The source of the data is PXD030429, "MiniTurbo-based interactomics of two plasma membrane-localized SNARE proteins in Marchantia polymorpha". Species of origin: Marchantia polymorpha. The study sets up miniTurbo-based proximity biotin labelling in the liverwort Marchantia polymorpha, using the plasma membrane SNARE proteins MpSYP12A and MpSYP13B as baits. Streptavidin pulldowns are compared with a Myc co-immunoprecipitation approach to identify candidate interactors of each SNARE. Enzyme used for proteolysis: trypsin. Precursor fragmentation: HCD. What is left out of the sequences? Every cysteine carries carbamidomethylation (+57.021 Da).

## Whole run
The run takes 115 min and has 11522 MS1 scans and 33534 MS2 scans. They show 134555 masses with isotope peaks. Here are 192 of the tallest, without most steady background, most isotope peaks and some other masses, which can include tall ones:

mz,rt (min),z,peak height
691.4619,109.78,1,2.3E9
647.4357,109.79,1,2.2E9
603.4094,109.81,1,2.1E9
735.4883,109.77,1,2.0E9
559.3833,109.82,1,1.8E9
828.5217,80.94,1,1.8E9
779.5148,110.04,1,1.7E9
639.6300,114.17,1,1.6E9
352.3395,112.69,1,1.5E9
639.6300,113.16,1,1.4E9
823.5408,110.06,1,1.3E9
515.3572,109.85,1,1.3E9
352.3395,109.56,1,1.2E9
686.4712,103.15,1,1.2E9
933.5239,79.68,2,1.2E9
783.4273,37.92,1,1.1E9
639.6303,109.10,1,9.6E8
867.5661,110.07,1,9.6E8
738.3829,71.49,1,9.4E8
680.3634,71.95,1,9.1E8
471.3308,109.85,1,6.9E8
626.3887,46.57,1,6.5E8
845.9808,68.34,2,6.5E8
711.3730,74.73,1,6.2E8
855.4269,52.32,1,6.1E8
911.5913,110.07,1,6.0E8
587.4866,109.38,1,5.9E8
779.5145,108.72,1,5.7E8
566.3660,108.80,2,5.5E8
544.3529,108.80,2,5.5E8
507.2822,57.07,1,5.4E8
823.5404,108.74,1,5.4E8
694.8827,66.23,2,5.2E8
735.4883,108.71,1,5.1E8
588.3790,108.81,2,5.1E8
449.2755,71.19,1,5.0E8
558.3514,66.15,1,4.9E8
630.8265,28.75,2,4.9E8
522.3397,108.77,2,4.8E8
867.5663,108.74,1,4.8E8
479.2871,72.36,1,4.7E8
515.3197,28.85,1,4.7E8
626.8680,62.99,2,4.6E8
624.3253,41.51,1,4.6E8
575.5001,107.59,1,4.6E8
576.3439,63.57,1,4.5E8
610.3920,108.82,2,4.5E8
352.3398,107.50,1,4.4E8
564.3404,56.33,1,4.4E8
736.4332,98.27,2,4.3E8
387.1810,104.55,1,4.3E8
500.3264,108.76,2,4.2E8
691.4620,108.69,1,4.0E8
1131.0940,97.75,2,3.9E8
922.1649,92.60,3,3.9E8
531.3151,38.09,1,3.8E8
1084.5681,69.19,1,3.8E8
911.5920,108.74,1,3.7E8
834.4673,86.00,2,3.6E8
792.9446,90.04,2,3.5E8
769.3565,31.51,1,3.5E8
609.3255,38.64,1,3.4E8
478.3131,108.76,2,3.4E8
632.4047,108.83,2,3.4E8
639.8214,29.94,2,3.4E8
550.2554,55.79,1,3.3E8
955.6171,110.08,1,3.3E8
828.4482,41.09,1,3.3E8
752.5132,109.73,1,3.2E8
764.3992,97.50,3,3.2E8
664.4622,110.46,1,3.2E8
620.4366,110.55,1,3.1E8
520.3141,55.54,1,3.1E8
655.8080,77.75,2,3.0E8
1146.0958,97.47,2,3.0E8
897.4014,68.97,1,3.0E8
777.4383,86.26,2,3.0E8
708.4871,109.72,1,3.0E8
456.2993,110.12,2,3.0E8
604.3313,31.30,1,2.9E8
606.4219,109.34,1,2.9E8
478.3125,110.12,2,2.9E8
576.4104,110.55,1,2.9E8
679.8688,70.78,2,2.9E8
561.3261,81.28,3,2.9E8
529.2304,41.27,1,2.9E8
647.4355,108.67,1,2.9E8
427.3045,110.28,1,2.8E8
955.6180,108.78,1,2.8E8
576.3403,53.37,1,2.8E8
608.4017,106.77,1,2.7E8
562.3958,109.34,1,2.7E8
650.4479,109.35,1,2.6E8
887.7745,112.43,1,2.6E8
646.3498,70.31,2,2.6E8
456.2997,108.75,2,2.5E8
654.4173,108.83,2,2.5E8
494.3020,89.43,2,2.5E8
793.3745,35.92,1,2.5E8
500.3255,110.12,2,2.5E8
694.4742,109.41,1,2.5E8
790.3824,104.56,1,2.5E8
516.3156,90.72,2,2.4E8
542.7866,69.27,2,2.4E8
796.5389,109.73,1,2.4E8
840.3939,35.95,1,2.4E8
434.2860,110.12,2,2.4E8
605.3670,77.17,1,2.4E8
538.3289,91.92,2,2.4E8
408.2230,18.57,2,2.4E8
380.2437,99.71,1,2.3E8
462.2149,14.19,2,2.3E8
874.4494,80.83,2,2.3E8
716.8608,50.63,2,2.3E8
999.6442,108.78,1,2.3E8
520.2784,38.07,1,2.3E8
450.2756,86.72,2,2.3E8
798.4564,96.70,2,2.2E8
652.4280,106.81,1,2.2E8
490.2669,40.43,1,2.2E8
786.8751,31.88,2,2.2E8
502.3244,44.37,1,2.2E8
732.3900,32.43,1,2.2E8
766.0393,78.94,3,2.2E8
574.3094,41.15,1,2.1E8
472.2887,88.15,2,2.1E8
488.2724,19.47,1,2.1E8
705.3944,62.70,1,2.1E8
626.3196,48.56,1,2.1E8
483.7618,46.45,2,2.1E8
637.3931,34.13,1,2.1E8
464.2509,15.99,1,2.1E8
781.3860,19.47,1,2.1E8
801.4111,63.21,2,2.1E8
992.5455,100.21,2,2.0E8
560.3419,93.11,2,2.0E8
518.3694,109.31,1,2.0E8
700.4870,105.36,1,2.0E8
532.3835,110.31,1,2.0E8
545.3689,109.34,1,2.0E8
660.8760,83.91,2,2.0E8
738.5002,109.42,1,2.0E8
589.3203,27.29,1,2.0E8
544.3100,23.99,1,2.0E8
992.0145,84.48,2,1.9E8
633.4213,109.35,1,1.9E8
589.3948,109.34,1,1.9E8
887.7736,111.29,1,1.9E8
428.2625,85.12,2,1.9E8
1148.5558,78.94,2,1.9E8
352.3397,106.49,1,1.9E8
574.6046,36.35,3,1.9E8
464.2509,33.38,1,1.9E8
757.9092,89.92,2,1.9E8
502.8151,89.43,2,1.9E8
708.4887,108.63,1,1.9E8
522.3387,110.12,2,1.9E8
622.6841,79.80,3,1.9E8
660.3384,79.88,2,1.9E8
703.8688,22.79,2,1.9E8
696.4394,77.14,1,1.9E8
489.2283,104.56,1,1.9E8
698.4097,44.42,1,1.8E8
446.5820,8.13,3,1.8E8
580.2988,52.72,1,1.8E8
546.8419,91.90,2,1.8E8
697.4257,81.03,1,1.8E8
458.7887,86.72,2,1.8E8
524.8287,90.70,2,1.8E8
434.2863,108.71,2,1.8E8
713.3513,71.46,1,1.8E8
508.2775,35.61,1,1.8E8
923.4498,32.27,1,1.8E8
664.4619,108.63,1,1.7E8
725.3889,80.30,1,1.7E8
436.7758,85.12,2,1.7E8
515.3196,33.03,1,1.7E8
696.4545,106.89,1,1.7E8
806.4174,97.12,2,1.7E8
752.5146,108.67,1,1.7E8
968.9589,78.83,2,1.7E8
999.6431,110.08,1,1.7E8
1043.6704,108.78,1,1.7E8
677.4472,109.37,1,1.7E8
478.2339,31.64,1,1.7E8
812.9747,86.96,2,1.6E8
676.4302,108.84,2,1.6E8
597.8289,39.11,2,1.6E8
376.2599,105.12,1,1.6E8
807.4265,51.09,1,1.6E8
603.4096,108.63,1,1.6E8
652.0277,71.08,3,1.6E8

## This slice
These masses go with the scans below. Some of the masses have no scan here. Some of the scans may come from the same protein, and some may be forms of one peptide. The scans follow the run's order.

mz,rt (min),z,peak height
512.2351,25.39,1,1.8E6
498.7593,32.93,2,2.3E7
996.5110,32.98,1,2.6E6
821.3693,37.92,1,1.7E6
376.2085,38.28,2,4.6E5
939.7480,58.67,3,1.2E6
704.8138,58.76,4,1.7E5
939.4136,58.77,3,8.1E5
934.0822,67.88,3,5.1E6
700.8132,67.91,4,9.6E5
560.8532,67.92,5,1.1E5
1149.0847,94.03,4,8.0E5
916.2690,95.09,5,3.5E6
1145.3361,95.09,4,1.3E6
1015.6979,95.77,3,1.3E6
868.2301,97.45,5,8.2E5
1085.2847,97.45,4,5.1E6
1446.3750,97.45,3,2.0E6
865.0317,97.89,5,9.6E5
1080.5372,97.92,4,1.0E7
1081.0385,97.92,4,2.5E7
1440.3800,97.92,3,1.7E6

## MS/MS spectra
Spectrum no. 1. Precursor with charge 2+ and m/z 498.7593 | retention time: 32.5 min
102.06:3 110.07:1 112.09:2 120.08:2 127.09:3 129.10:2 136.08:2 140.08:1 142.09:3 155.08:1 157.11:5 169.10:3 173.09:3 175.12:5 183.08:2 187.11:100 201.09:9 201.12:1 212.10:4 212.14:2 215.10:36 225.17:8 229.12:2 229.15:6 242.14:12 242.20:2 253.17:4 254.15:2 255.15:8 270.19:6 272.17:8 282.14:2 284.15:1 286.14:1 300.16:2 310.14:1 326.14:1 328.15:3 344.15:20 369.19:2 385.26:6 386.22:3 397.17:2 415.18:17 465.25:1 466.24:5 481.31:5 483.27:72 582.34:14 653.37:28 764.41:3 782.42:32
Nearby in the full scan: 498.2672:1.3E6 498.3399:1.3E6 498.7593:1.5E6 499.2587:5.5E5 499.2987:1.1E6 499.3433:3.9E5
Best hit: DVEAVPNPR, very strong, 99%
Protein: Chloride channel protein (Mp_3g25240, A0AAF6B4L8)
Peaks accounted for:
* 187.11 = a2
* 483.27 = y4
* 215.10 = b2
* 782.42 = y7
* 653.37 = y6
* 344.15 = b3
* 415.18 = b4
* 582.34 = y5
* 242.14 = y4++
* 201.09 = internal EA
* 255.15 = y2-NH3
* 272.17 = y2
* 175.12 = y1
* 157.11 = y1-H2O
* 466.24 = y4-NH3
* 212.10 = internal PN
* 102.06 = E immonium
* 764.41 = y7-H2O
* 386.22 = y3
* 173.09 = internal EA-CO
* 112.09 = R-NH3 immonium
* 369.19 = y3-NH3
* 282.14 = internal VEA-H2O
* 300.16 = internal VEA
* 183.08 = internal EA-H2O
* 397.17 = b4-H2O
* 229.12 = internal VE
* 326.14 = b3-H2O
* 201.12 = internal VE-CO

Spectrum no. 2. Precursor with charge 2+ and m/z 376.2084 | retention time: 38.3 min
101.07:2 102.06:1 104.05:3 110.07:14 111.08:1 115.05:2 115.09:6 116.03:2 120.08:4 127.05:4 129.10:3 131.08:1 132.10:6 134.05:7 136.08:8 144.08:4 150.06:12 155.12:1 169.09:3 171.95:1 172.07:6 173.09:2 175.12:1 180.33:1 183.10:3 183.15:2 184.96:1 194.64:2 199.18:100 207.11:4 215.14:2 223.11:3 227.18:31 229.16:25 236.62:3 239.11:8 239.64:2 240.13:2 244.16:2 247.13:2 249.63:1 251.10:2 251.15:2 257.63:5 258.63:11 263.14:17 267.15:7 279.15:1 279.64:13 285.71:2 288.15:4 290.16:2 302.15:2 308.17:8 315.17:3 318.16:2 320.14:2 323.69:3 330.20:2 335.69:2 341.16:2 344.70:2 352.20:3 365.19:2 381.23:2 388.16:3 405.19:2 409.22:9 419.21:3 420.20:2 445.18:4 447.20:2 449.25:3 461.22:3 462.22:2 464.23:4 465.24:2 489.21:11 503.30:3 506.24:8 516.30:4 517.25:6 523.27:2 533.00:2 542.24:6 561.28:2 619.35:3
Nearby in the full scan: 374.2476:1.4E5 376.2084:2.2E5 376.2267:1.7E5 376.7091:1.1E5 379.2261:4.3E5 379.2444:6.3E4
Best hit: NGLHTPL, strong, 90%
Protein: Chloride channel protein (Mp_3g25240, A0AAF6B4L8)
Peaks accounted for:
* 229.16 = y2
* 110.07 = H immonium
* 506.24 = b5-NH3
* 267.15 = b3-H2O
* 132.10 = y1
* 172.07 = b2
* 144.08 = a2
* 449.25 = y4-H2O
* 619.35 = y6-H2O
* 523.27 = b5
* 405.19 = b4-NH3
* 302.15 = b6-NH3++
* 330.20 = y3

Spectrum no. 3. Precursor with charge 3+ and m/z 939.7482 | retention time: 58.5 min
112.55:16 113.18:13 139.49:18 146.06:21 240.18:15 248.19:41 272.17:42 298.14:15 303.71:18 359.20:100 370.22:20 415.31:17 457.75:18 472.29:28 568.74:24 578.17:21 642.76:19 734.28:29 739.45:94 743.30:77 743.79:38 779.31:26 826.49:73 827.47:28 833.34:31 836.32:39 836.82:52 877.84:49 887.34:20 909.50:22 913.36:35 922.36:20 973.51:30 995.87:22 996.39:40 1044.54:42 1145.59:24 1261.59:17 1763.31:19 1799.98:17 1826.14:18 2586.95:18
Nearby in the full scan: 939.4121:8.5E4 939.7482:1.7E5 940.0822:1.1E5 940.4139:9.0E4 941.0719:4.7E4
Best hit: unknown

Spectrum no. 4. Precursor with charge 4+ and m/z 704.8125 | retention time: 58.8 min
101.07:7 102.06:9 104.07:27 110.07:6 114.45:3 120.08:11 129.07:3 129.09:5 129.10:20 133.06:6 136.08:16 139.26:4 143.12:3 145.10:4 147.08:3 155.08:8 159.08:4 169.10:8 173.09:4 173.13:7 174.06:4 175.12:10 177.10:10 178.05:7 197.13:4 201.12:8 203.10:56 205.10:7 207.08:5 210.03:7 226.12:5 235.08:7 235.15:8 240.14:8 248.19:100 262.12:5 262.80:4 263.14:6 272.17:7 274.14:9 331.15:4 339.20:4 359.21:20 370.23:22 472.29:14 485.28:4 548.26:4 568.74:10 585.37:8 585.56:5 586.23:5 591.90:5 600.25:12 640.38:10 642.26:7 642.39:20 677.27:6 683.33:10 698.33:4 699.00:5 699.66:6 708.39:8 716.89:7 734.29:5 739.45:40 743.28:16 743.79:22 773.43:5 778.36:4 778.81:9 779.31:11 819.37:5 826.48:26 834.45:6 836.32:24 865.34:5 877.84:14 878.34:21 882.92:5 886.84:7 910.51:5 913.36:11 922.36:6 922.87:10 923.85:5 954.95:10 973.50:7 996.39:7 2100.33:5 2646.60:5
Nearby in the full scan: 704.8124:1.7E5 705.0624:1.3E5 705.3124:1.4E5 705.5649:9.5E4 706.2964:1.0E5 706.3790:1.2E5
Best hit: [Acetyl]-MEQHHQYGTESDADTAM[Oxidation]SPGLISPR, very strong, 99%
Protein: Chloride channel protein (Mp_3g25240, A0AAF6B4L8)
Peaks accounted for:
* 739.45 = y7
* 826.48 = y8
* 836.32 = b14++
* 370.23 = y7++
* 743.79 = b12++ isotope
* 878.34 = b15-NH3++
* 642.39 = y6
* 359.21 = y3
* 136.08 = Y immonium
* 743.28 = b12++
* 877.84 = b15-H2O++
* 472.29 = y4
* 913.36 = b16-H2O++
* 779.31 = b13++ isotope
* 175.12 = y1
* 568.74 = b9-H2O++
* 922.87 = b16++ isotope
* 102.06 = E immonium
* 778.81 = b13++
* 585.37 = y5
* 886.84 = b15++
* 642.26 = b10++
* 101.07 = Q immonium
* 973.50 = y9
* 272.17 = y2
* 996.39 = b7
* 922.36 = b16++
* 110.07 = H immonium
* 677.27 = b11-NH3++
* 734.29 = b12-H2O++
* 174.06 = b1

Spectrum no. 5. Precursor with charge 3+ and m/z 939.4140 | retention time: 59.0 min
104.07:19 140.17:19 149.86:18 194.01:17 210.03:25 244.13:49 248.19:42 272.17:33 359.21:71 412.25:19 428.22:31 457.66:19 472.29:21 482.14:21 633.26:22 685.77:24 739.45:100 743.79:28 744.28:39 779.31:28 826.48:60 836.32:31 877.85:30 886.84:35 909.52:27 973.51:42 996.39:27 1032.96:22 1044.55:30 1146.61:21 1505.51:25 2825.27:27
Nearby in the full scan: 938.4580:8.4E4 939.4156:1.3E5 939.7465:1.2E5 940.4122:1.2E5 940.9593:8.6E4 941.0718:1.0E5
The same neutral mass as scan 4, at another charge and at about the same time. The peaks in common include scan 4's b14++, b15++, y2, y3, y4, y7, y8 and y9.
Best hit: [Acetyl]-MEQHHQYGTESDADTAM[Oxidation]SPGLISPR, strong, 90%
Protein: Chloride channel protein (Mp_3g25240, A0AAF6B4L8)
Peaks accounted for:
* 739.45 = y7
* 359.21 = y3
* 826.48 = y8
* 973.51 = y9
* 886.84 = b15++
* 272.17 = y2
* 836.32 = b14++
* 1044.55 = y10
* 877.85 = b15-H2O++
* 909.52 = y9-CH4SO
* 996.39 = b7
* 685.77 = b11++
* 633.26 = b10-H2O++
* 472.29 = y4

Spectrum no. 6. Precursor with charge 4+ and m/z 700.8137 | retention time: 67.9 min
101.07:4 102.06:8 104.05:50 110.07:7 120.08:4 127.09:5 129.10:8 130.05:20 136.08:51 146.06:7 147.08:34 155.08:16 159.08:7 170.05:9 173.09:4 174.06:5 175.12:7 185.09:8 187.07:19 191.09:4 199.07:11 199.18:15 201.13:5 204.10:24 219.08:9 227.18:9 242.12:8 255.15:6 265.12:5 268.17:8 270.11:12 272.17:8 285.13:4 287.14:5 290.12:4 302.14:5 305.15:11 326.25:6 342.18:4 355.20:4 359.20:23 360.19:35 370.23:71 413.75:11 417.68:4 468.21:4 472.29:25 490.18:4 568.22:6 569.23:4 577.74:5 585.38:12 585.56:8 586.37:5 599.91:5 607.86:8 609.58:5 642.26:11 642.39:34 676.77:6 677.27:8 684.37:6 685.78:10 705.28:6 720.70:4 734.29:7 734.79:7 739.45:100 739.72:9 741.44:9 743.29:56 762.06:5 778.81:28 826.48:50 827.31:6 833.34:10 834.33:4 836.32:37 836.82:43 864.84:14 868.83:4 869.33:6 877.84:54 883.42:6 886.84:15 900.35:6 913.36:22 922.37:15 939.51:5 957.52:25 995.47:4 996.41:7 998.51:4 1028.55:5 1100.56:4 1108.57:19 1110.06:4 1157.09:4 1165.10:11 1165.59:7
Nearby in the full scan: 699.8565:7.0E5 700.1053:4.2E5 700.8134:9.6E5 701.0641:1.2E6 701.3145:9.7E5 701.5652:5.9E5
Against scan 5, this peptide measures about 15.99 Da lighter. Shared peaks include scan 5's b11++, b14++, b15++, y2, y3, y4, y7 and y8. Moved by the same mass: scan 5's y9 to 957.52, y10 to 1028.55.
Best hit: [Acetyl]-MEQHHQYGTESDADTAMSPGLISPR, very strong, 99%
Protein: Chloride channel protein (Mp_3g25240, A0AAF6B4L8)
Peaks accounted for:
* 739.45 = y7
* 370.23 = y7++
* 743.29 = b12++
* 877.84 = b15-H2O++
* 136.08 = Y immonium
* 826.48 = y8
* 104.05 = M immonium
* 836.82 = b14++ isotope
* 836.32 = b14++
* 642.39 = y6
* 778.81 = b13++
* 472.29 = y4
* 957.52 = y9
* 359.20 = y3
* 913.36 = b16-H2O++
* 187.07 = internal DA
* 155.08 = internal PG
* 922.37 = b16++
* 199.18 = internal LI-CO
* 886.84 = b15++
* 585.38 = y5
* 413.75 = y8++
* 642.26 = b10++
* 833.34 = b6
* 685.78 = b11++
* 219.08 = internal MS
* 227.18 = internal LI
* 102.06 = E immonium
* 268.17 = internal PGL
* 242.12 = internal SPG
* 677.27 = b11-NH3++
* 272.17 = y2
* 185.09 = internal SP
* 110.07 = H immonium
* 146.06 = a1
* 175.12 = y1
* 734.79 = b12-NH3++
* 734.29 = b12-H2O++
* 996.41 = b7
* 159.08 = internal GT
* 705.28 = b5
* 255.15 = y2-NH3
* 827.31 = b14-H2O++
* 676.77 = b11-H2O++
* 568.22 = b4
* 1028.55 = y10
* 174.06 = b1
* 939.51 = y9-H2O
* 201.13 = internal IS
* 127.09 = internal PG-CO
* 577.74 = b9++
* 101.07 = Q immonium
* 173.09 = internal TA
* 355.20 = internal SPGL
* 569.23 = b9-NH3++
* 290.12 = internal AMS
* 342.18 = y3-NH3
* 191.09 = internal MS-CO

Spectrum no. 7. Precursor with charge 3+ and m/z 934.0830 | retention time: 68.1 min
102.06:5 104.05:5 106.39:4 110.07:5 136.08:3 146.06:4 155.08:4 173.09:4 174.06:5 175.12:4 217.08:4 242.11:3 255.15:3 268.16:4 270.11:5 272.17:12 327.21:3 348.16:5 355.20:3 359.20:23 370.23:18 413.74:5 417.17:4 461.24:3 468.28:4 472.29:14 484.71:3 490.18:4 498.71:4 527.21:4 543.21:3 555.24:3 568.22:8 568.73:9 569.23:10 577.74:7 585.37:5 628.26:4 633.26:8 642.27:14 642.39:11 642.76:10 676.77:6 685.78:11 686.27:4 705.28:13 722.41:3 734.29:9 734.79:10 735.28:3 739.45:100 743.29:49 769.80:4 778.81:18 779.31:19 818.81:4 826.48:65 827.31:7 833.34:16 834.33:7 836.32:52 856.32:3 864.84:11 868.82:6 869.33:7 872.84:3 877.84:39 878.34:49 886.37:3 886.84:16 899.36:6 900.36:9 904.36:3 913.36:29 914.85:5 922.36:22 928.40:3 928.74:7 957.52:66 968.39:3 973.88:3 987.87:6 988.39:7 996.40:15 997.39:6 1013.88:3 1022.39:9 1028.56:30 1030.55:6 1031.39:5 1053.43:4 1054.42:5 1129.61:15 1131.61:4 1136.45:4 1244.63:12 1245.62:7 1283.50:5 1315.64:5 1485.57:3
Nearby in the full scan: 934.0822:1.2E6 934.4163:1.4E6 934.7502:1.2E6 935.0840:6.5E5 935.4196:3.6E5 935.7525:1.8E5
The same neutral mass as scan 6, at another charge and at about the same time. The peaks in common include scan 6's y5, y6, y7, y7++, y8, y8++, y9 and y10.
Best hit: [Acetyl]-MEQHHQYGTESDADTAMSPGLISPR, very strong, 99%
Protein: Chloride channel protein (Mp_3g25240, A0AAF6B4L8)
Peaks accounted for:
* 739.45 = y7
* 957.52 = y9
* 826.48 = y8
* 836.32 = b14++
* 743.29 = b12++
* 878.34 = b15-NH3++
* 877.84 = b15-H2O++
* 1028.56 = y10
* 913.36 = b16-H2O++
* 359.20 = y3
* 922.36 = b16++
* 779.31 = b13++ isotope
* 370.23 = y7++
* 778.81 = b13++
* 833.34 = b6
* 886.84 = b15++
* 1129.61 = y11
* 996.40 = b7
* 472.29 = y4
* 642.27 = b10++
* 705.28 = b5
* 1244.63 = y12
* 272.17 = y2
* 642.39 = y6
* 685.78 = b11++
* 734.79 = b12-NH3++
* 569.23 = b9-NH3++
* 568.73 = b9-H2O++
* 734.29 = b12-H2O++
* 1022.39 = b18-H2O++
* 568.22 = b4
* 633.26 = b10-H2O++
* 928.74 = parent-NH3+++ isotope
* 577.74 = b9++
* 827.31 = b14-H2O++
* 676.77 = b11-H2O++
* 987.87 = b17++
* 110.07 = H immonium
* 1315.64 = y13
* 174.06 = b1
* 1031.39 = b18++
* 102.06 = E immonium
* 585.37 = y5
* 104.05 = M immonium
* 1283.50 = b10
* 413.74 = y8++
* 173.09 = internal TA
* 175.12 = y1
* 769.80 = b13-H2O++
* 1136.45 = b9-H2O
* 417.17 = b6++
* 146.06 = a1
* 155.08 = internal PG
* 498.71 = b7++
* 468.28 = internal PGLIS
* 268.16 = internal PGL
* 1053.43 = b8
* 490.18 = b7-NH3++
* 527.21 = b8++
* 217.08 = internal ES
* 722.41 = y7-NH3
* 242.11 = internal SPG
* 255.15 = y2-NH3
* 1485.57 = b12
* 136.08 = Y immonium
* 355.20 = internal SPGL
* 928.40 = parent-NH3+++

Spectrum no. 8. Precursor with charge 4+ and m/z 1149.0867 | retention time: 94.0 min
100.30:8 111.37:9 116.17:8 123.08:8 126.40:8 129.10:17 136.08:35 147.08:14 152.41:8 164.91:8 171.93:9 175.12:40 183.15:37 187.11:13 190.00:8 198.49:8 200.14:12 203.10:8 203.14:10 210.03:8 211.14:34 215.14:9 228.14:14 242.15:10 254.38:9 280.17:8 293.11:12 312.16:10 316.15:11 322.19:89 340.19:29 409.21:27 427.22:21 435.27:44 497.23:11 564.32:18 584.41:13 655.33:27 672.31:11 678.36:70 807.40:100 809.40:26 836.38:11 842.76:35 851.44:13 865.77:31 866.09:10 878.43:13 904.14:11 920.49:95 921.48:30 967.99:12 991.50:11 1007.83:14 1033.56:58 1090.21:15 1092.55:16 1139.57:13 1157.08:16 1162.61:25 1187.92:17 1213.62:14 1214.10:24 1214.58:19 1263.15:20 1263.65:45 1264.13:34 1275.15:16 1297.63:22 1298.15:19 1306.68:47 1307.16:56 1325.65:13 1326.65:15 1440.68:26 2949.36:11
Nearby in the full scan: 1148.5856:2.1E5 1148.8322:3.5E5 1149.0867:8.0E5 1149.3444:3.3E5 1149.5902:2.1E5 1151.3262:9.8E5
Best hit: KKTLLPDANYSVEQHQAM[Oxidation]IGANVSPIESLDYELIENELFR via the M+2 peak, moderate, 75% / KKTLLPDAN[Deamidated]YSVEQHQAM[Oxidation]IGANVSPIESLDYELIENELFR via the M+1 peak, very weak, 5%
Protein: Chloride channel protein (Mp_3g25240, A0AAF6B4L8), if the peptide is right
Peaks accounted for (best match):
* 807.40 = y6
* 920.49 = y7
* 322.19 = y2
* 678.36 = y5
* 1033.56 = y8
* 1306.68 = b24++
* 1263.65 = b23++ isotope
* 435.27 = y3
* 175.12 = y1
* 183.15 = internal LP-CO
* 136.08 = Y immonium
* 211.14 = internal LP
* 340.19 = internal PIE
* 655.33 = internal PIESLD
* 1440.68 = y11
* 809.40 = b22+++
* 1162.61 = y9
* 1297.63 = b24-H2O++
* 427.22 = internal SPIE
* 1263.15 = b23++
* 1298.15 = b24-NH3++
* 564.32 = y4
* 129.10 = b2++
* 1092.55 = b19++
* 1326.65 = y10 isotope
* 1213.62 = b22++
* 187.11 = internal SV
* 1325.65 = y10
* 584.41 = b5
* 293.11 = internal YE
* 316.15 = internal SVE
* 242.15 = internal IGA
* 215.14 = internal TL

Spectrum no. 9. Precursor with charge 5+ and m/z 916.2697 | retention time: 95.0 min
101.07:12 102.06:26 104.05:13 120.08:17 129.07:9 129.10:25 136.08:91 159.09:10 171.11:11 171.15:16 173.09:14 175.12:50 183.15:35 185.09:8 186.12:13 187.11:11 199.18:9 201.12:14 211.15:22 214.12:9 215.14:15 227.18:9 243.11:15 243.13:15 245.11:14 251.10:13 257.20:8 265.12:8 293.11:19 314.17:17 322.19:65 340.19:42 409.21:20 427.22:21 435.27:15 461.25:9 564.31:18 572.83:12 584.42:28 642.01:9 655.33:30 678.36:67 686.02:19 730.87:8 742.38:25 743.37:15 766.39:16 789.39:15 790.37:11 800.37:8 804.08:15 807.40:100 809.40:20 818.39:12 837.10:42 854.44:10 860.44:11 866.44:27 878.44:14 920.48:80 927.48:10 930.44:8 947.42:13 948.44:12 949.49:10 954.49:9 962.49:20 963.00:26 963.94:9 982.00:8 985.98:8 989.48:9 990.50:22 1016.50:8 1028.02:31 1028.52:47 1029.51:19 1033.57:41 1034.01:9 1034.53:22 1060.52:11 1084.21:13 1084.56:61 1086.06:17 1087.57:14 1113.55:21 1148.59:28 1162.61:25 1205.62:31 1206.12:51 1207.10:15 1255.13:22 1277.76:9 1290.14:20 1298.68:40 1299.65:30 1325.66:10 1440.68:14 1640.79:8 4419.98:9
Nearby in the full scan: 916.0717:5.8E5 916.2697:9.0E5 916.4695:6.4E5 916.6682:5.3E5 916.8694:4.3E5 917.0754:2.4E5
Best hit: KKTLLPDANYSVEQHQAMIGANVSPIESLDYELIENELFR via the M+2 peak, very strong, 99%
Protein: Chloride channel protein (Mp_3g25240, A0AAF6B4L8)
Peaks accounted for:
* 807.40 = y6
* 136.08 = Y immonium
* 920.48 = y7
* 678.36 = y5
* 322.19 = y2
* 1084.56 = b19++
* 1206.12 = b22++ isotope
* 175.12 = y1
* 1028.52 = b18++ isotope
* 837.10 = b23+++
* 340.19 = internal PIE
* 1033.57 = y8
* 1298.68 = b24++
* 183.15 = internal LP-CO
* 1205.62 = b22++
* 1028.02 = b18++
* 655.33 = internal PIESLD
* 584.42 = b5
* 1148.59 = b21++
* 102.06 = E immonium
* 1162.61 = y9
* 129.10 = b2++
* 742.38 = b20+++
* 211.15 = internal LP
* 990.50 = y16++
* 1255.13 = b23++
* 427.22 = internal SPIE
* 962.49 = b17++
* 1290.14 = b24-NH3++
* 293.11 = internal YE
* 564.31 = y4
* 120.08 = F immonium
* 243.11 = internal GAN
* 789.39 = y6-H2O
* 435.27 = y3
* 243.13 = internal IE
* 804.08 = b22+++
* 215.14 = internal TL
* 1440.68 = y11
* 201.12 = internal SL
* 1084.21 = b30+++
* 104.05 = M immonium
* 251.10 = internal YS
* 186.12 = internal NV-CO
* 101.07 = Q immonium
* 572.83 = b10++
* 171.11 = b3-NH3++
* 187.11 = internal SV
* 790.37 = y6-NH3
* 854.44 = b15-NH3++
* 1325.66 = y10
* 1034.01 = y17++
* 227.18 = internal LL
* 199.18 = internal LL-CO
* 129.07 = internal GA
* 214.12 = internal NV
* 642.01 = b17+++
* 265.12 = internal YE-CO
* 185.09 = internal SP
* 1640.79 = y13
* 982.00 = y16-NH3++
* 257.20 = b2

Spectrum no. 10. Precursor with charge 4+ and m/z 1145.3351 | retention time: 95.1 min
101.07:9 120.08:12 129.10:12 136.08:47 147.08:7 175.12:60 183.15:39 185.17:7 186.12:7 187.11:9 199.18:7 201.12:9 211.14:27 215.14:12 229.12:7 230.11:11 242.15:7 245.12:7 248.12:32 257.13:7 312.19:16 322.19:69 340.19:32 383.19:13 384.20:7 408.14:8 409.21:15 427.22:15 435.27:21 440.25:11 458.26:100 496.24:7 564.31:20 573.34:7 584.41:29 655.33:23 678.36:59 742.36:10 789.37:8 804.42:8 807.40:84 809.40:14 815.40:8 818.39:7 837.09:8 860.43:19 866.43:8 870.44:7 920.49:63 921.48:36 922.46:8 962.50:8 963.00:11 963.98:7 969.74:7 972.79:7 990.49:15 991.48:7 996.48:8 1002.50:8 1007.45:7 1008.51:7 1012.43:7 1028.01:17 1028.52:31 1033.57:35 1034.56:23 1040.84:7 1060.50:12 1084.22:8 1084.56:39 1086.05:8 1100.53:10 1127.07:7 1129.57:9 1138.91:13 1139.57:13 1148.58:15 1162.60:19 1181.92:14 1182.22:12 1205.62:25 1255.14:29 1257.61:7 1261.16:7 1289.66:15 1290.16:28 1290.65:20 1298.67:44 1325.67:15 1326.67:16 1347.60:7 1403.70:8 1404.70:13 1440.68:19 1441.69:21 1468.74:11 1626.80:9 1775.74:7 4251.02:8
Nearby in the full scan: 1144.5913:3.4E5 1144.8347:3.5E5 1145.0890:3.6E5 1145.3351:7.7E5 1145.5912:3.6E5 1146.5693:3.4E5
Best hit: KKTLLPDANYSVEQHQAMIGANVSPIESLDYELIENELFR via the M+3 peak, very strong, 99%
Protein: Chloride channel protein (Mp_3g25240, A0AAF6B4L8)
Peaks accounted for:
* 807.40 = y6
* 322.19 = y2
* 920.49 = y7
* 175.12 = y1
* 678.36 = y5
* 136.08 = Y immonium
* 1298.67 = b24++
* 183.15 = internal LP-CO
* 1084.56 = b19++
* 1033.57 = y8
* 340.19 = internal PIE
* 1255.14 = b23++
* 584.41 = b5
* 1290.16 = b24-NH3++
* 211.14 = internal LP
* 1205.62 = b22++
* 655.33 = internal PIESLD
* 435.27 = y3
* 564.31 = y4
* 1162.60 = y9
* 1028.01 = b18++
* 1326.67 = y23++
* 1148.58 = b21++
* 990.49 = y16++
* 427.22 = internal SPIE
* 1289.66 = b24-H2O++
* 1325.67 = y10
* 1139.57 = b21-H2O++
* 129.10 = b2++
* 215.14 = internal TL
* 120.08 = F immonium
* 963.00 = b17++ isotope
* 101.07 = Q immonium
* 201.12 = internal SL
* 187.11 = internal SV
* 408.14 = internal DYE
* 837.09 = b23+++
* 1084.22 = b30+++
* 962.50 = b17++
* 229.12 = internal VE
* 242.15 = internal IGA

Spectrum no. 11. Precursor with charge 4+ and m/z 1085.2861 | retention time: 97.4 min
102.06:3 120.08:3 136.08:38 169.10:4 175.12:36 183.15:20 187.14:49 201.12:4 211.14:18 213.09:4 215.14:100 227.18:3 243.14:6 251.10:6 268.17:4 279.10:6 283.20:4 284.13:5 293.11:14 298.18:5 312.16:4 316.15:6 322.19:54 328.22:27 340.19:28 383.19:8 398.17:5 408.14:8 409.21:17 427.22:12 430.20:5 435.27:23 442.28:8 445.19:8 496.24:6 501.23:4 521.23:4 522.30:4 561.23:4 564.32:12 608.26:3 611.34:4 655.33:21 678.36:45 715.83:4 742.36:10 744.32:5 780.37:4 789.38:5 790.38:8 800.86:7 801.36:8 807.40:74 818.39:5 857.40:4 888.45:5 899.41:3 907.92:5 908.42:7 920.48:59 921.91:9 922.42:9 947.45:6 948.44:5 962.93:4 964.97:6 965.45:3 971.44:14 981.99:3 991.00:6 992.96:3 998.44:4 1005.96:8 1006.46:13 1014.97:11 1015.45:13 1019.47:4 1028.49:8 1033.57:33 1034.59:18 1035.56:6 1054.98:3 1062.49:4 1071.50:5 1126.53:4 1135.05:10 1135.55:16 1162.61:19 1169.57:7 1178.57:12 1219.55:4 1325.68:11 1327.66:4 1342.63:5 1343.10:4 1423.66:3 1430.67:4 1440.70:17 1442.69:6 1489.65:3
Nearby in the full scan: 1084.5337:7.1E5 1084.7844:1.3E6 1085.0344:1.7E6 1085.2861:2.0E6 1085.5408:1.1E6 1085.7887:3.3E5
Best hit: TLLPDANYSVEQHQAM[Oxidation]IGANVSPIESLDYELIENELFR via the M+3 peak, strong, 95%
Protein: Chloride channel protein (Mp_3g25240, A0AAF6B4L8)
Peaks accounted for:
* 215.14 = b2
* 807.40 = y6
* 920.48 = y7
* 322.19 = y2
* 187.14 = a2
* 678.36 = y5
* 136.08 = Y immonium
* 175.12 = y1
* 1033.57 = y8
* 340.19 = internal PIE
* 328.22 = b3
* 435.27 = y3
* 655.33 = internal PIESLD
* 183.15 = internal LP-CO
* 1162.61 = y9
* 211.14 = internal LP
* 1440.70 = y11
* 1135.55 = b21++ isotope
* 293.11 = internal YE
* 1178.57 = b22++
* 564.32 = y4
* 1325.68 = y10
* 1135.05 = b21++
* 445.19 = internal ESLD
* 790.38 = y6-H2O isotope
* 1028.49 = b19++
* 408.14 = internal DYE
* 908.42 = b16++ isotope
* 1169.57 = b22-H2O++
* 279.10 = internal DY
* 251.10 = internal YS
* 316.15 = internal SVE
* 243.14 = internal IE
* 284.13 = internal PDA
* 907.92 = b16++
* 398.17 = internal PDAN
* 888.45 = b8
* 789.38 = y6-H2O
* 298.18 = internal SPI
* 522.30 = b5-H2O
* 561.23 = internal PDANY
* 611.34 = b6
* 213.09 = internal PD
* 521.23 = internal LDYE
* 201.12 = internal SL
* 981.99 = y16-NH3++
* 899.41 = b16-NH3++
* 227.18 = internal LL
* 102.06 = E immonium
* 120.08 = F immonium

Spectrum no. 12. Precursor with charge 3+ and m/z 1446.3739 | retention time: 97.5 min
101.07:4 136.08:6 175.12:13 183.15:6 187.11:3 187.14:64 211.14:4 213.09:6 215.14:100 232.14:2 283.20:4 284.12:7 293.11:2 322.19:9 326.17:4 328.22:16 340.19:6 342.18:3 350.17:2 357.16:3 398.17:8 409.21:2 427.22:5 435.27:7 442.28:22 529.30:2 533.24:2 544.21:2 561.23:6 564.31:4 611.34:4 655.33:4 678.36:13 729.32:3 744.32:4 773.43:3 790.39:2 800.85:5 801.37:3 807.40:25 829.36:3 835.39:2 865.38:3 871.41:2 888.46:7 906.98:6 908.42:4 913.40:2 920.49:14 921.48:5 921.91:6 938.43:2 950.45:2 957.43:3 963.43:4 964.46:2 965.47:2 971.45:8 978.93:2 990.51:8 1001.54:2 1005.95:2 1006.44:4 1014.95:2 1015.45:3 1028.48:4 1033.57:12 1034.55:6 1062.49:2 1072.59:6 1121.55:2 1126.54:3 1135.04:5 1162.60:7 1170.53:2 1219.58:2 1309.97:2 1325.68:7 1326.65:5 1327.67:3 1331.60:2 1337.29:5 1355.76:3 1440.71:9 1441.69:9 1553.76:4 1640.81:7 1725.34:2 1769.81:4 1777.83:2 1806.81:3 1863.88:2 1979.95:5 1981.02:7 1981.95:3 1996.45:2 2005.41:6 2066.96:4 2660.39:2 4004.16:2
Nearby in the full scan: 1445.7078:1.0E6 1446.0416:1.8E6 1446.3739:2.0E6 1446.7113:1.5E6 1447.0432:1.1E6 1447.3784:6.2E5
Best hit: TLLPDANYSVEQHQAM[Oxidation]IGANVSPIESLDYELIENELFR via the M+2 peak, weak, 40% / TLLPDANYSVEQHQAM[Oxidation]IGAN[Deamidated]VSPIESLDYELIENELFR via the M+1 peak, very weak, 35% / TLLPDANYSVEQHQ[Deamidated]AM[Oxidation]IGANVSPIESLDYELIENELFR via the M+1 peak, very weak, 10% / TLLPDANYSVEQ[Deamidated]HQAM[Oxidation]IGANVSPIESLDYELIENELFR via the M+1 peak, very weak, 10%
Protein: Chloride channel protein (Mp_3g25240, A0AAF6B4L8)
Peaks accounted for (best match):
* 215.14 = b2
* 187.14 = a2
* 807.40 = y6
* 328.22 = b3
* 920.49 = y7
* 678.36 = y5
* 175.12 = y1
* 1033.57 = y8
* 1440.71 = y11
* 322.19 = y2
* 990.51 = y16++
* 398.17 = internal PDAN
* 1325.68 = y10
* 435.27 = y3
* 1640.81 = y13
* 284.12 = internal PDA
* 888.46 = b8
* 1162.60 = y9
* 213.09 = internal PD
* 183.15 = internal LP-CO
* 561.23 = internal PDANY
* 340.19 = internal PIE
* 136.08 = Y immonium
* 1135.04 = b21++
* 427.22 = internal SPIE
* 611.34 = b6
* 564.31 = y4
* 211.14 = internal LP
* 1028.48 = b19++
* 101.07 = Q immonium
* 1553.76 = y12
* 655.33 = internal PIESLD
* 326.17 = internal LPD
* 342.18 = internal GANV
* 1126.54 = b21-NH3++
* 187.11 = internal SV
* 350.17 = internal YSV
* 964.46 = b17++
* 293.11 = internal YE
* 871.41 = b8-NH3
* 790.39 = y6-NH3

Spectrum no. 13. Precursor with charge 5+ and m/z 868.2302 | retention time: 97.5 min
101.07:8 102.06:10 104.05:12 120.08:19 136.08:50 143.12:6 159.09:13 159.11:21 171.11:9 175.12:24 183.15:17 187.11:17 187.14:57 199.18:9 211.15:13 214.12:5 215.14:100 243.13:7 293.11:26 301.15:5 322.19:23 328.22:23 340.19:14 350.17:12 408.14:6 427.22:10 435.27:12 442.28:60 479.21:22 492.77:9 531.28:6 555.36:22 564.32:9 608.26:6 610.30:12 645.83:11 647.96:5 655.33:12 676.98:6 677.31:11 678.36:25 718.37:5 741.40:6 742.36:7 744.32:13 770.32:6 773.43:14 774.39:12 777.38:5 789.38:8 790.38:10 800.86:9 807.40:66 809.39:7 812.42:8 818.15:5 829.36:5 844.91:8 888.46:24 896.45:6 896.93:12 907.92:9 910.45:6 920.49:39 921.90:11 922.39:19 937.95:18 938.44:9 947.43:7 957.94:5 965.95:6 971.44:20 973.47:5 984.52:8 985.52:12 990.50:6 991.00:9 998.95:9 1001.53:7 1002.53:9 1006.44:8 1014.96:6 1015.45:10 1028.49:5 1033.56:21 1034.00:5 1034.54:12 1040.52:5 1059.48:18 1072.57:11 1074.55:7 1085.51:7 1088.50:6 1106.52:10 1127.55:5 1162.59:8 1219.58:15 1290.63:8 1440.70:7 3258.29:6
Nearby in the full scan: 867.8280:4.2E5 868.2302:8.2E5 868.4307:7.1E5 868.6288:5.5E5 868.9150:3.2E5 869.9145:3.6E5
Best hit: TLLPDANYSVEQHQAM[Oxidation]IGANVSPIESLDYELIENELFR via the M+2 peak, very strong, 98%
Protein: Chloride channel protein (Mp_3g25240, A0AAF6B4L8)
Peaks accounted for:
* 215.14 = b2
* 807.40 = y6
* 187.14 = a2
* 136.08 = Y immonium
* 920.49 = y7
* 293.11 = internal YE
* 678.36 = y5
* 888.46 = b8
* 175.12 = y1
* 328.22 = b3
* 322.19 = y2
* 479.21 = internal YSVE
* 1033.56 = y8
* 159.11 = internal SV-CO
* 120.08 = F immonium
* 183.15 = internal LP-CO
* 187.11 = internal SV
* 340.19 = internal PIE
* 211.15 = internal LP
* 655.33 = internal PIESLD
* 350.17 = internal YSV
* 104.05 = M immonium
* 435.27 = y3
* 102.06 = E immonium
* 790.38 = y6-NH3
* 427.22 = internal SPIE
* 991.00 = y16++ isotope
* 564.32 = y4
* 171.11 = internal IG
* 907.92 = b16++
* 1162.59 = y9
* 101.07 = Q immonium
* 789.38 = y6-H2O
* 1440.70 = y11
* 243.13 = internal IE
* 1074.55 = b10
* 1085.51 = b20++
* 408.14 = internal DYE
* 143.12 = internal IG-CO
* 990.50 = y16++
* 301.15 = internal NVS
* 214.12 = internal NV
* 1028.49 = b19++

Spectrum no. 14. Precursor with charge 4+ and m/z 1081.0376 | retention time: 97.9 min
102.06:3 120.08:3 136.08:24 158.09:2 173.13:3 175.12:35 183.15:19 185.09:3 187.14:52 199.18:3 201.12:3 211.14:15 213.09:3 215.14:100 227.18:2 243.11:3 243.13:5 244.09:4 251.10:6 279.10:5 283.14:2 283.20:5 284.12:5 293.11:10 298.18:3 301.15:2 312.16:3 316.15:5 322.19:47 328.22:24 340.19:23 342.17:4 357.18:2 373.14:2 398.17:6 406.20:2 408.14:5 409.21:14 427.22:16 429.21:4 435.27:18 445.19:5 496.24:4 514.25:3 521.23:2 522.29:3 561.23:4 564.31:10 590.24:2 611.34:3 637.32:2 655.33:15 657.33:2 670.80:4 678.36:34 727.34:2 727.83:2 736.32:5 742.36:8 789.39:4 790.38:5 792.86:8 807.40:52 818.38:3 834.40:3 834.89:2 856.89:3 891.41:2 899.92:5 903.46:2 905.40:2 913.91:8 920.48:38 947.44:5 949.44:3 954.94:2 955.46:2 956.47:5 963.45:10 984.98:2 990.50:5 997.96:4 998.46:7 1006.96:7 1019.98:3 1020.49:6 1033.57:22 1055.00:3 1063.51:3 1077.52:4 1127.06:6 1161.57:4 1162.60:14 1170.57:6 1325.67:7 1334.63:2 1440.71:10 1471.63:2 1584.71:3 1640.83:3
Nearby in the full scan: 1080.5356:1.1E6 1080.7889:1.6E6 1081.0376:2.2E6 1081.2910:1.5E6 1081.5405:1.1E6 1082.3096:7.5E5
Best hit: TLLPDANYSVEQHQAMIGANVSPIESLDYELIENELFR via the M+2 peak, very strong, 99%
Protein: Chloride channel protein (Mp_3g25240, A0AAF6B4L8)
Peaks accounted for:
* 215.14 = b2
* 187.14 = a2
* 807.40 = y6
* 322.19 = y2
* 920.48 = y7
* 175.12 = y1
* 678.36 = y5
* 328.22 = b3
* 136.08 = Y immonium
* 340.19 = internal PIE
* 1033.57 = y8
* 183.15 = internal LP-CO
* 435.27 = y3
* 427.22 = internal SPIE
* 211.14 = internal LP
* 655.33 = internal PIESLD
* 1162.60 = y9
* 1440.71 = y11
* 564.31 = y4
* 293.11 = internal YE
* 1325.67 = y10
* 251.10 = internal YS
* 1170.57 = b22++
* 398.17 = internal PDAN
* 1127.06 = b21++
* 1020.49 = b19++
* 408.14 = internal DYE
* 243.13 = internal IE
* 899.92 = b16++
* 316.15 = internal SVE
* 445.19 = internal ESLD
* 990.50 = y16++
* 284.12 = internal PDA
* 279.10 = internal DY
* 956.47 = b17++
* 789.39 = y6-H2O
* 561.23 = internal PDANY
* 342.17 = internal GANV
* 244.09 = internal EN
* 1077.52 = b20++
* 1161.57 = b22-H2O++
* 199.18 = internal LL-CO
* 298.18 = internal SPI
* 834.40 = b15++
* 213.09 = internal PD
* 522.29 = b5-H2O
* 120.08 = F immonium
* 201.12 = internal SL
* 243.11 = internal GAN
* 185.09 = internal SP
* 102.06 = E immonium
* 173.13 = internal SL-CO
* 611.34 = b6
* 373.14 = internal ENE
* 301.15 = internal NVS
* 227.18 = internal LL
* 357.18 = internal VEQ
* 984.98 = b18++
* 521.23 = internal LDYE
* 903.46 = y7-NH3
* 406.20 = internal YEL
* 891.41 = b16-NH3++
* 158.09 = y1-NH3
* 283.14 = internal NVS-H2O

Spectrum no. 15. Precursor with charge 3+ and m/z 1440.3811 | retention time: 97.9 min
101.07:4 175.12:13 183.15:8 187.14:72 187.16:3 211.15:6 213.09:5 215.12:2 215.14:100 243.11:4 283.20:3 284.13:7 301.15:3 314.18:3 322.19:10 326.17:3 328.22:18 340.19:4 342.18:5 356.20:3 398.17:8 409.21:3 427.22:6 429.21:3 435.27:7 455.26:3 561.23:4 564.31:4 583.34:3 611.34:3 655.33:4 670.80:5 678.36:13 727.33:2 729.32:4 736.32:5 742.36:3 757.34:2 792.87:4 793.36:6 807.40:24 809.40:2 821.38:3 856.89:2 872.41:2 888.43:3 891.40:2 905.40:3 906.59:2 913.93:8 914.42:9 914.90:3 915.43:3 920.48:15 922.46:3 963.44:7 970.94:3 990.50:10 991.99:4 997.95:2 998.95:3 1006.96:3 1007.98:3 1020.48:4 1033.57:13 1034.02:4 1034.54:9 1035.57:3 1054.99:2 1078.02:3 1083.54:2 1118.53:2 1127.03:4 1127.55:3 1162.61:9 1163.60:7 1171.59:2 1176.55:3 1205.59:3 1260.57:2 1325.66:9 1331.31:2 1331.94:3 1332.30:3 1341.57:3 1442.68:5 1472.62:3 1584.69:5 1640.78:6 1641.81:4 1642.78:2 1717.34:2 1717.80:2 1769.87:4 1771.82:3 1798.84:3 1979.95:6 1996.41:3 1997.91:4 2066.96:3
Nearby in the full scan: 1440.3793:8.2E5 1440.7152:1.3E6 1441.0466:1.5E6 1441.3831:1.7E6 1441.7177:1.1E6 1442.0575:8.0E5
Best hit: TLLPDANYSVEQHQAMIGANVSPIESLDYELIENELFR, very strong, 99%
Protein: Chloride channel protein (Mp_3g25240, A0AAF6B4L8)
Peaks accounted for:
* 215.14 = b2
* 187.14 = a2
* 807.40 = y6
* 328.22 = b3
* 920.48 = y7
* 175.12 = y1
* 678.36 = y5
* 1033.57 = y8
* 322.19 = y2
* 990.50 = y16++
* 1325.66 = y10
* 1162.61 = y9
* 183.15 = internal LP-CO
* 398.17 = internal PDAN
* 435.27 = y3
* 284.13 = internal PDA
* 211.15 = internal LP
* 427.22 = internal SPIE
* 342.18 = internal GANV
* 213.09 = internal PD
* 564.31 = y4
* 340.19 = internal PIE
* 101.07 = Q immonium
* 655.33 = internal PIESLD
* 561.23 = internal PDANY
* 1769.87 = y14
* 243.11 = internal GAN
* 1034.02 = y17++
* 1020.48 = b19++
* 611.34 = b6
* 1798.84 = b16
* 583.34 = a6
* 301.15 = internal NVS
* 888.43 = b8
* 326.17 = internal LPD
* 356.20 = internal IGAN
* 1331.31 = y35+++
* 891.40 = b16-NH3++
* 1118.53 = b21-NH3++
* 1083.54 = y18++

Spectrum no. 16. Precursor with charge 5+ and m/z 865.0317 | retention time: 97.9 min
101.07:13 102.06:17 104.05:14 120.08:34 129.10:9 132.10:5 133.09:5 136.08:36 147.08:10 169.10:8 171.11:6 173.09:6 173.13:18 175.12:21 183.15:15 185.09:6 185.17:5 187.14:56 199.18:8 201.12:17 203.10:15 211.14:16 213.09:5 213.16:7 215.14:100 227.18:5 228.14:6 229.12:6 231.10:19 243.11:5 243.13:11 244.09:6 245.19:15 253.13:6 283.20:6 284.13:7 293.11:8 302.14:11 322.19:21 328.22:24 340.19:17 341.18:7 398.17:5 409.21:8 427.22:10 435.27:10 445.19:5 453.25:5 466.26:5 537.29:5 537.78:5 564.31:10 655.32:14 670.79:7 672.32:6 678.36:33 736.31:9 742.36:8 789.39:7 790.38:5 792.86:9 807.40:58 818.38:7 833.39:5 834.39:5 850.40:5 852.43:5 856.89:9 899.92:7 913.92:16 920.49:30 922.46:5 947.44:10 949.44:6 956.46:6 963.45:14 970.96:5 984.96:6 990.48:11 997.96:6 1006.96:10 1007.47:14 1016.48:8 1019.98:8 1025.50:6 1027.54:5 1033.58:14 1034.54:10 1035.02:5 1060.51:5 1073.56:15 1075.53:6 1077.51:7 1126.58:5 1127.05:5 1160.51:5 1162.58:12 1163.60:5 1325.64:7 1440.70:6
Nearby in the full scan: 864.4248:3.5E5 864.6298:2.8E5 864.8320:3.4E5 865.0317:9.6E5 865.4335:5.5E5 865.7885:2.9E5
Best hit: TLLPDANYSVEQHQAMIGANVSPIESLDYELIENELFR via the M+2 peak, strong, 90%
Protein: Chloride channel protein (Mp_3g25240, A0AAF6B4L8)
Peaks accounted for:
* 215.14 = b2
* 807.40 = y6
* 187.14 = a2
* 136.08 = Y immonium
* 120.08 = F immonium
* 678.36 = y5
* 920.49 = y7
* 328.22 = b3
* 322.19 = y2
* 175.12 = y1
* 173.13 = internal SL-CO
* 201.12 = internal SL
* 340.19 = internal PIE
* 102.06 = E immonium
* 211.14 = internal LP
* 183.15 = internal LP-CO
* 104.05 = M immonium
* 1033.58 = y8
* 101.07 = Q immonium
* 990.48 = y16++
* 243.13 = internal IE
* 435.27 = y3
* 564.31 = y4
* 427.22 = internal SPIE
* 199.18 = internal LL-CO
* 293.11 = internal YE
* 789.39 = y6-H2O
* 284.13 = internal PDA
* 899.92 = b16++
* 1077.51 = b20++
* 185.09 = internal SP
* 1025.50 = y17-NH3++
* 244.09 = internal EN
* 171.11 = internal IG
* 984.96 = b18++
* 1440.70 = y11
* 229.12 = internal VE
* 956.46 = b17++
* 445.19 = internal ESLD
* 213.09 = internal PD
* 790.38 = y6-NH3
* 227.18 = internal LL
* 834.39 = b15++
* 243.11 = internal GAN
* 398.17 = internal PDAN
* 1127.05 = b21++

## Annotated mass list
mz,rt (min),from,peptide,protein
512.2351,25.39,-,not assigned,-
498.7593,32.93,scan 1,DVEAVPNPR,Chloride channel protein (A0AAF6B4L8)
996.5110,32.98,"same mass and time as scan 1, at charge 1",DVEAVPNPR,Chloride channel protein (A0AAF6B4L8)
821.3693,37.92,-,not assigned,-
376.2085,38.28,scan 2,NGLHTPL,Chloride channel protein (A0AAF6B4L8)
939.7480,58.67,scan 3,not assigned,-
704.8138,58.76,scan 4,[Acetyl]-MEQHHQYGTESDADTAM[Oxidation]SPGLISPR,Chloride channel protein (A0AAF6B4L8)
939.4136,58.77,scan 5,[Acetyl]-MEQHHQYGTESDADTAM[Oxidation]SPGLISPR,Chloride channel protein (A0AAF6B4L8)
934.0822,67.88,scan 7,[Acetyl]-MEQHHQYGTESDADTAMSPGLISPR,Chloride channel protein (A0AAF6B4L8)
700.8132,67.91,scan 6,[Acetyl]-MEQHHQYGTESDADTAMSPGLISPR,Chloride channel protein (A0AAF6B4L8)
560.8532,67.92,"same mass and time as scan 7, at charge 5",[Acetyl]-MEQHHQYGTESDADTAMSPGLISPR,Chloride channel protein (A0AAF6B4L8)
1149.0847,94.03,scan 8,KKTLLPDANYSVEQHQAM[Oxidation]IGANVSPIESLDYELIENELFR via the M+2 peak (uncertain),"Chloride channel protein (A0AAF6B4L8), if the peptide is right"
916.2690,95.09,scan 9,KKTLLPDANYSVEQHQAMIGANVSPIESLDYELIENELFR via the M+2 peak,Chloride channel protein (A0AAF6B4L8)
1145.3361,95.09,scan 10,KKTLLPDANYSVEQHQAMIGANVSPIESLDYELIENELFR via the M+3 peak,Chloride channel protein (A0AAF6B4L8)
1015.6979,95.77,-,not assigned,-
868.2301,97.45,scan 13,TLLPDANYSVEQHQAM[Oxidation]IGANVSPIESLDYELIENELFR via the M+2 peak,Chloride channel protein (A0AAF6B4L8)
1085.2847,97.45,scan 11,TLLPDANYSVEQHQAM[Oxidation]IGANVSPIESLDYELIENELFR via the M+3 peak,Chloride channel protein (A0AAF6B4L8)
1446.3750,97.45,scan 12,TLLPDANYSVEQHQAM[Oxidation]IGANVSPIESLDYELIENELFR via the M+2 peak (uncertain),Chloride channel protein (A0AAF6B4L8)
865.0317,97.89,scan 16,TLLPDANYSVEQHQAMIGANVSPIESLDYELIENELFR via the M+2 peak,Chloride channel protein (A0AAF6B4L8)
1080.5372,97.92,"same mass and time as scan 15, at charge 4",TLLPDANYSVEQHQAMIGANVSPIESLDYELIENELFR,Chloride channel protein (A0AAF6B4L8)
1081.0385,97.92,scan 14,TLLPDANYSVEQHQAMIGANVSPIESLDYELIENELFR via the M+2 peak,Chloride channel protein (A0AAF6B4L8)
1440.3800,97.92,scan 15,TLLPDANYSVEQHQAMIGANVSPIESLDYELIENELFR,Chloride channel protein (A0AAF6B4L8)

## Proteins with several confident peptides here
- Scans 1, 2, 4, 5, 6, 7, 9, 10, 11, 12, 13, 14, 15 and 16: 5 peptides of Chloride channel protein (Mp_3g25240, A0AAF6B4L8). These scans cover residues 1-34, 37-43 and 47-86 of its 792 residues. Scan 8 may belong here too.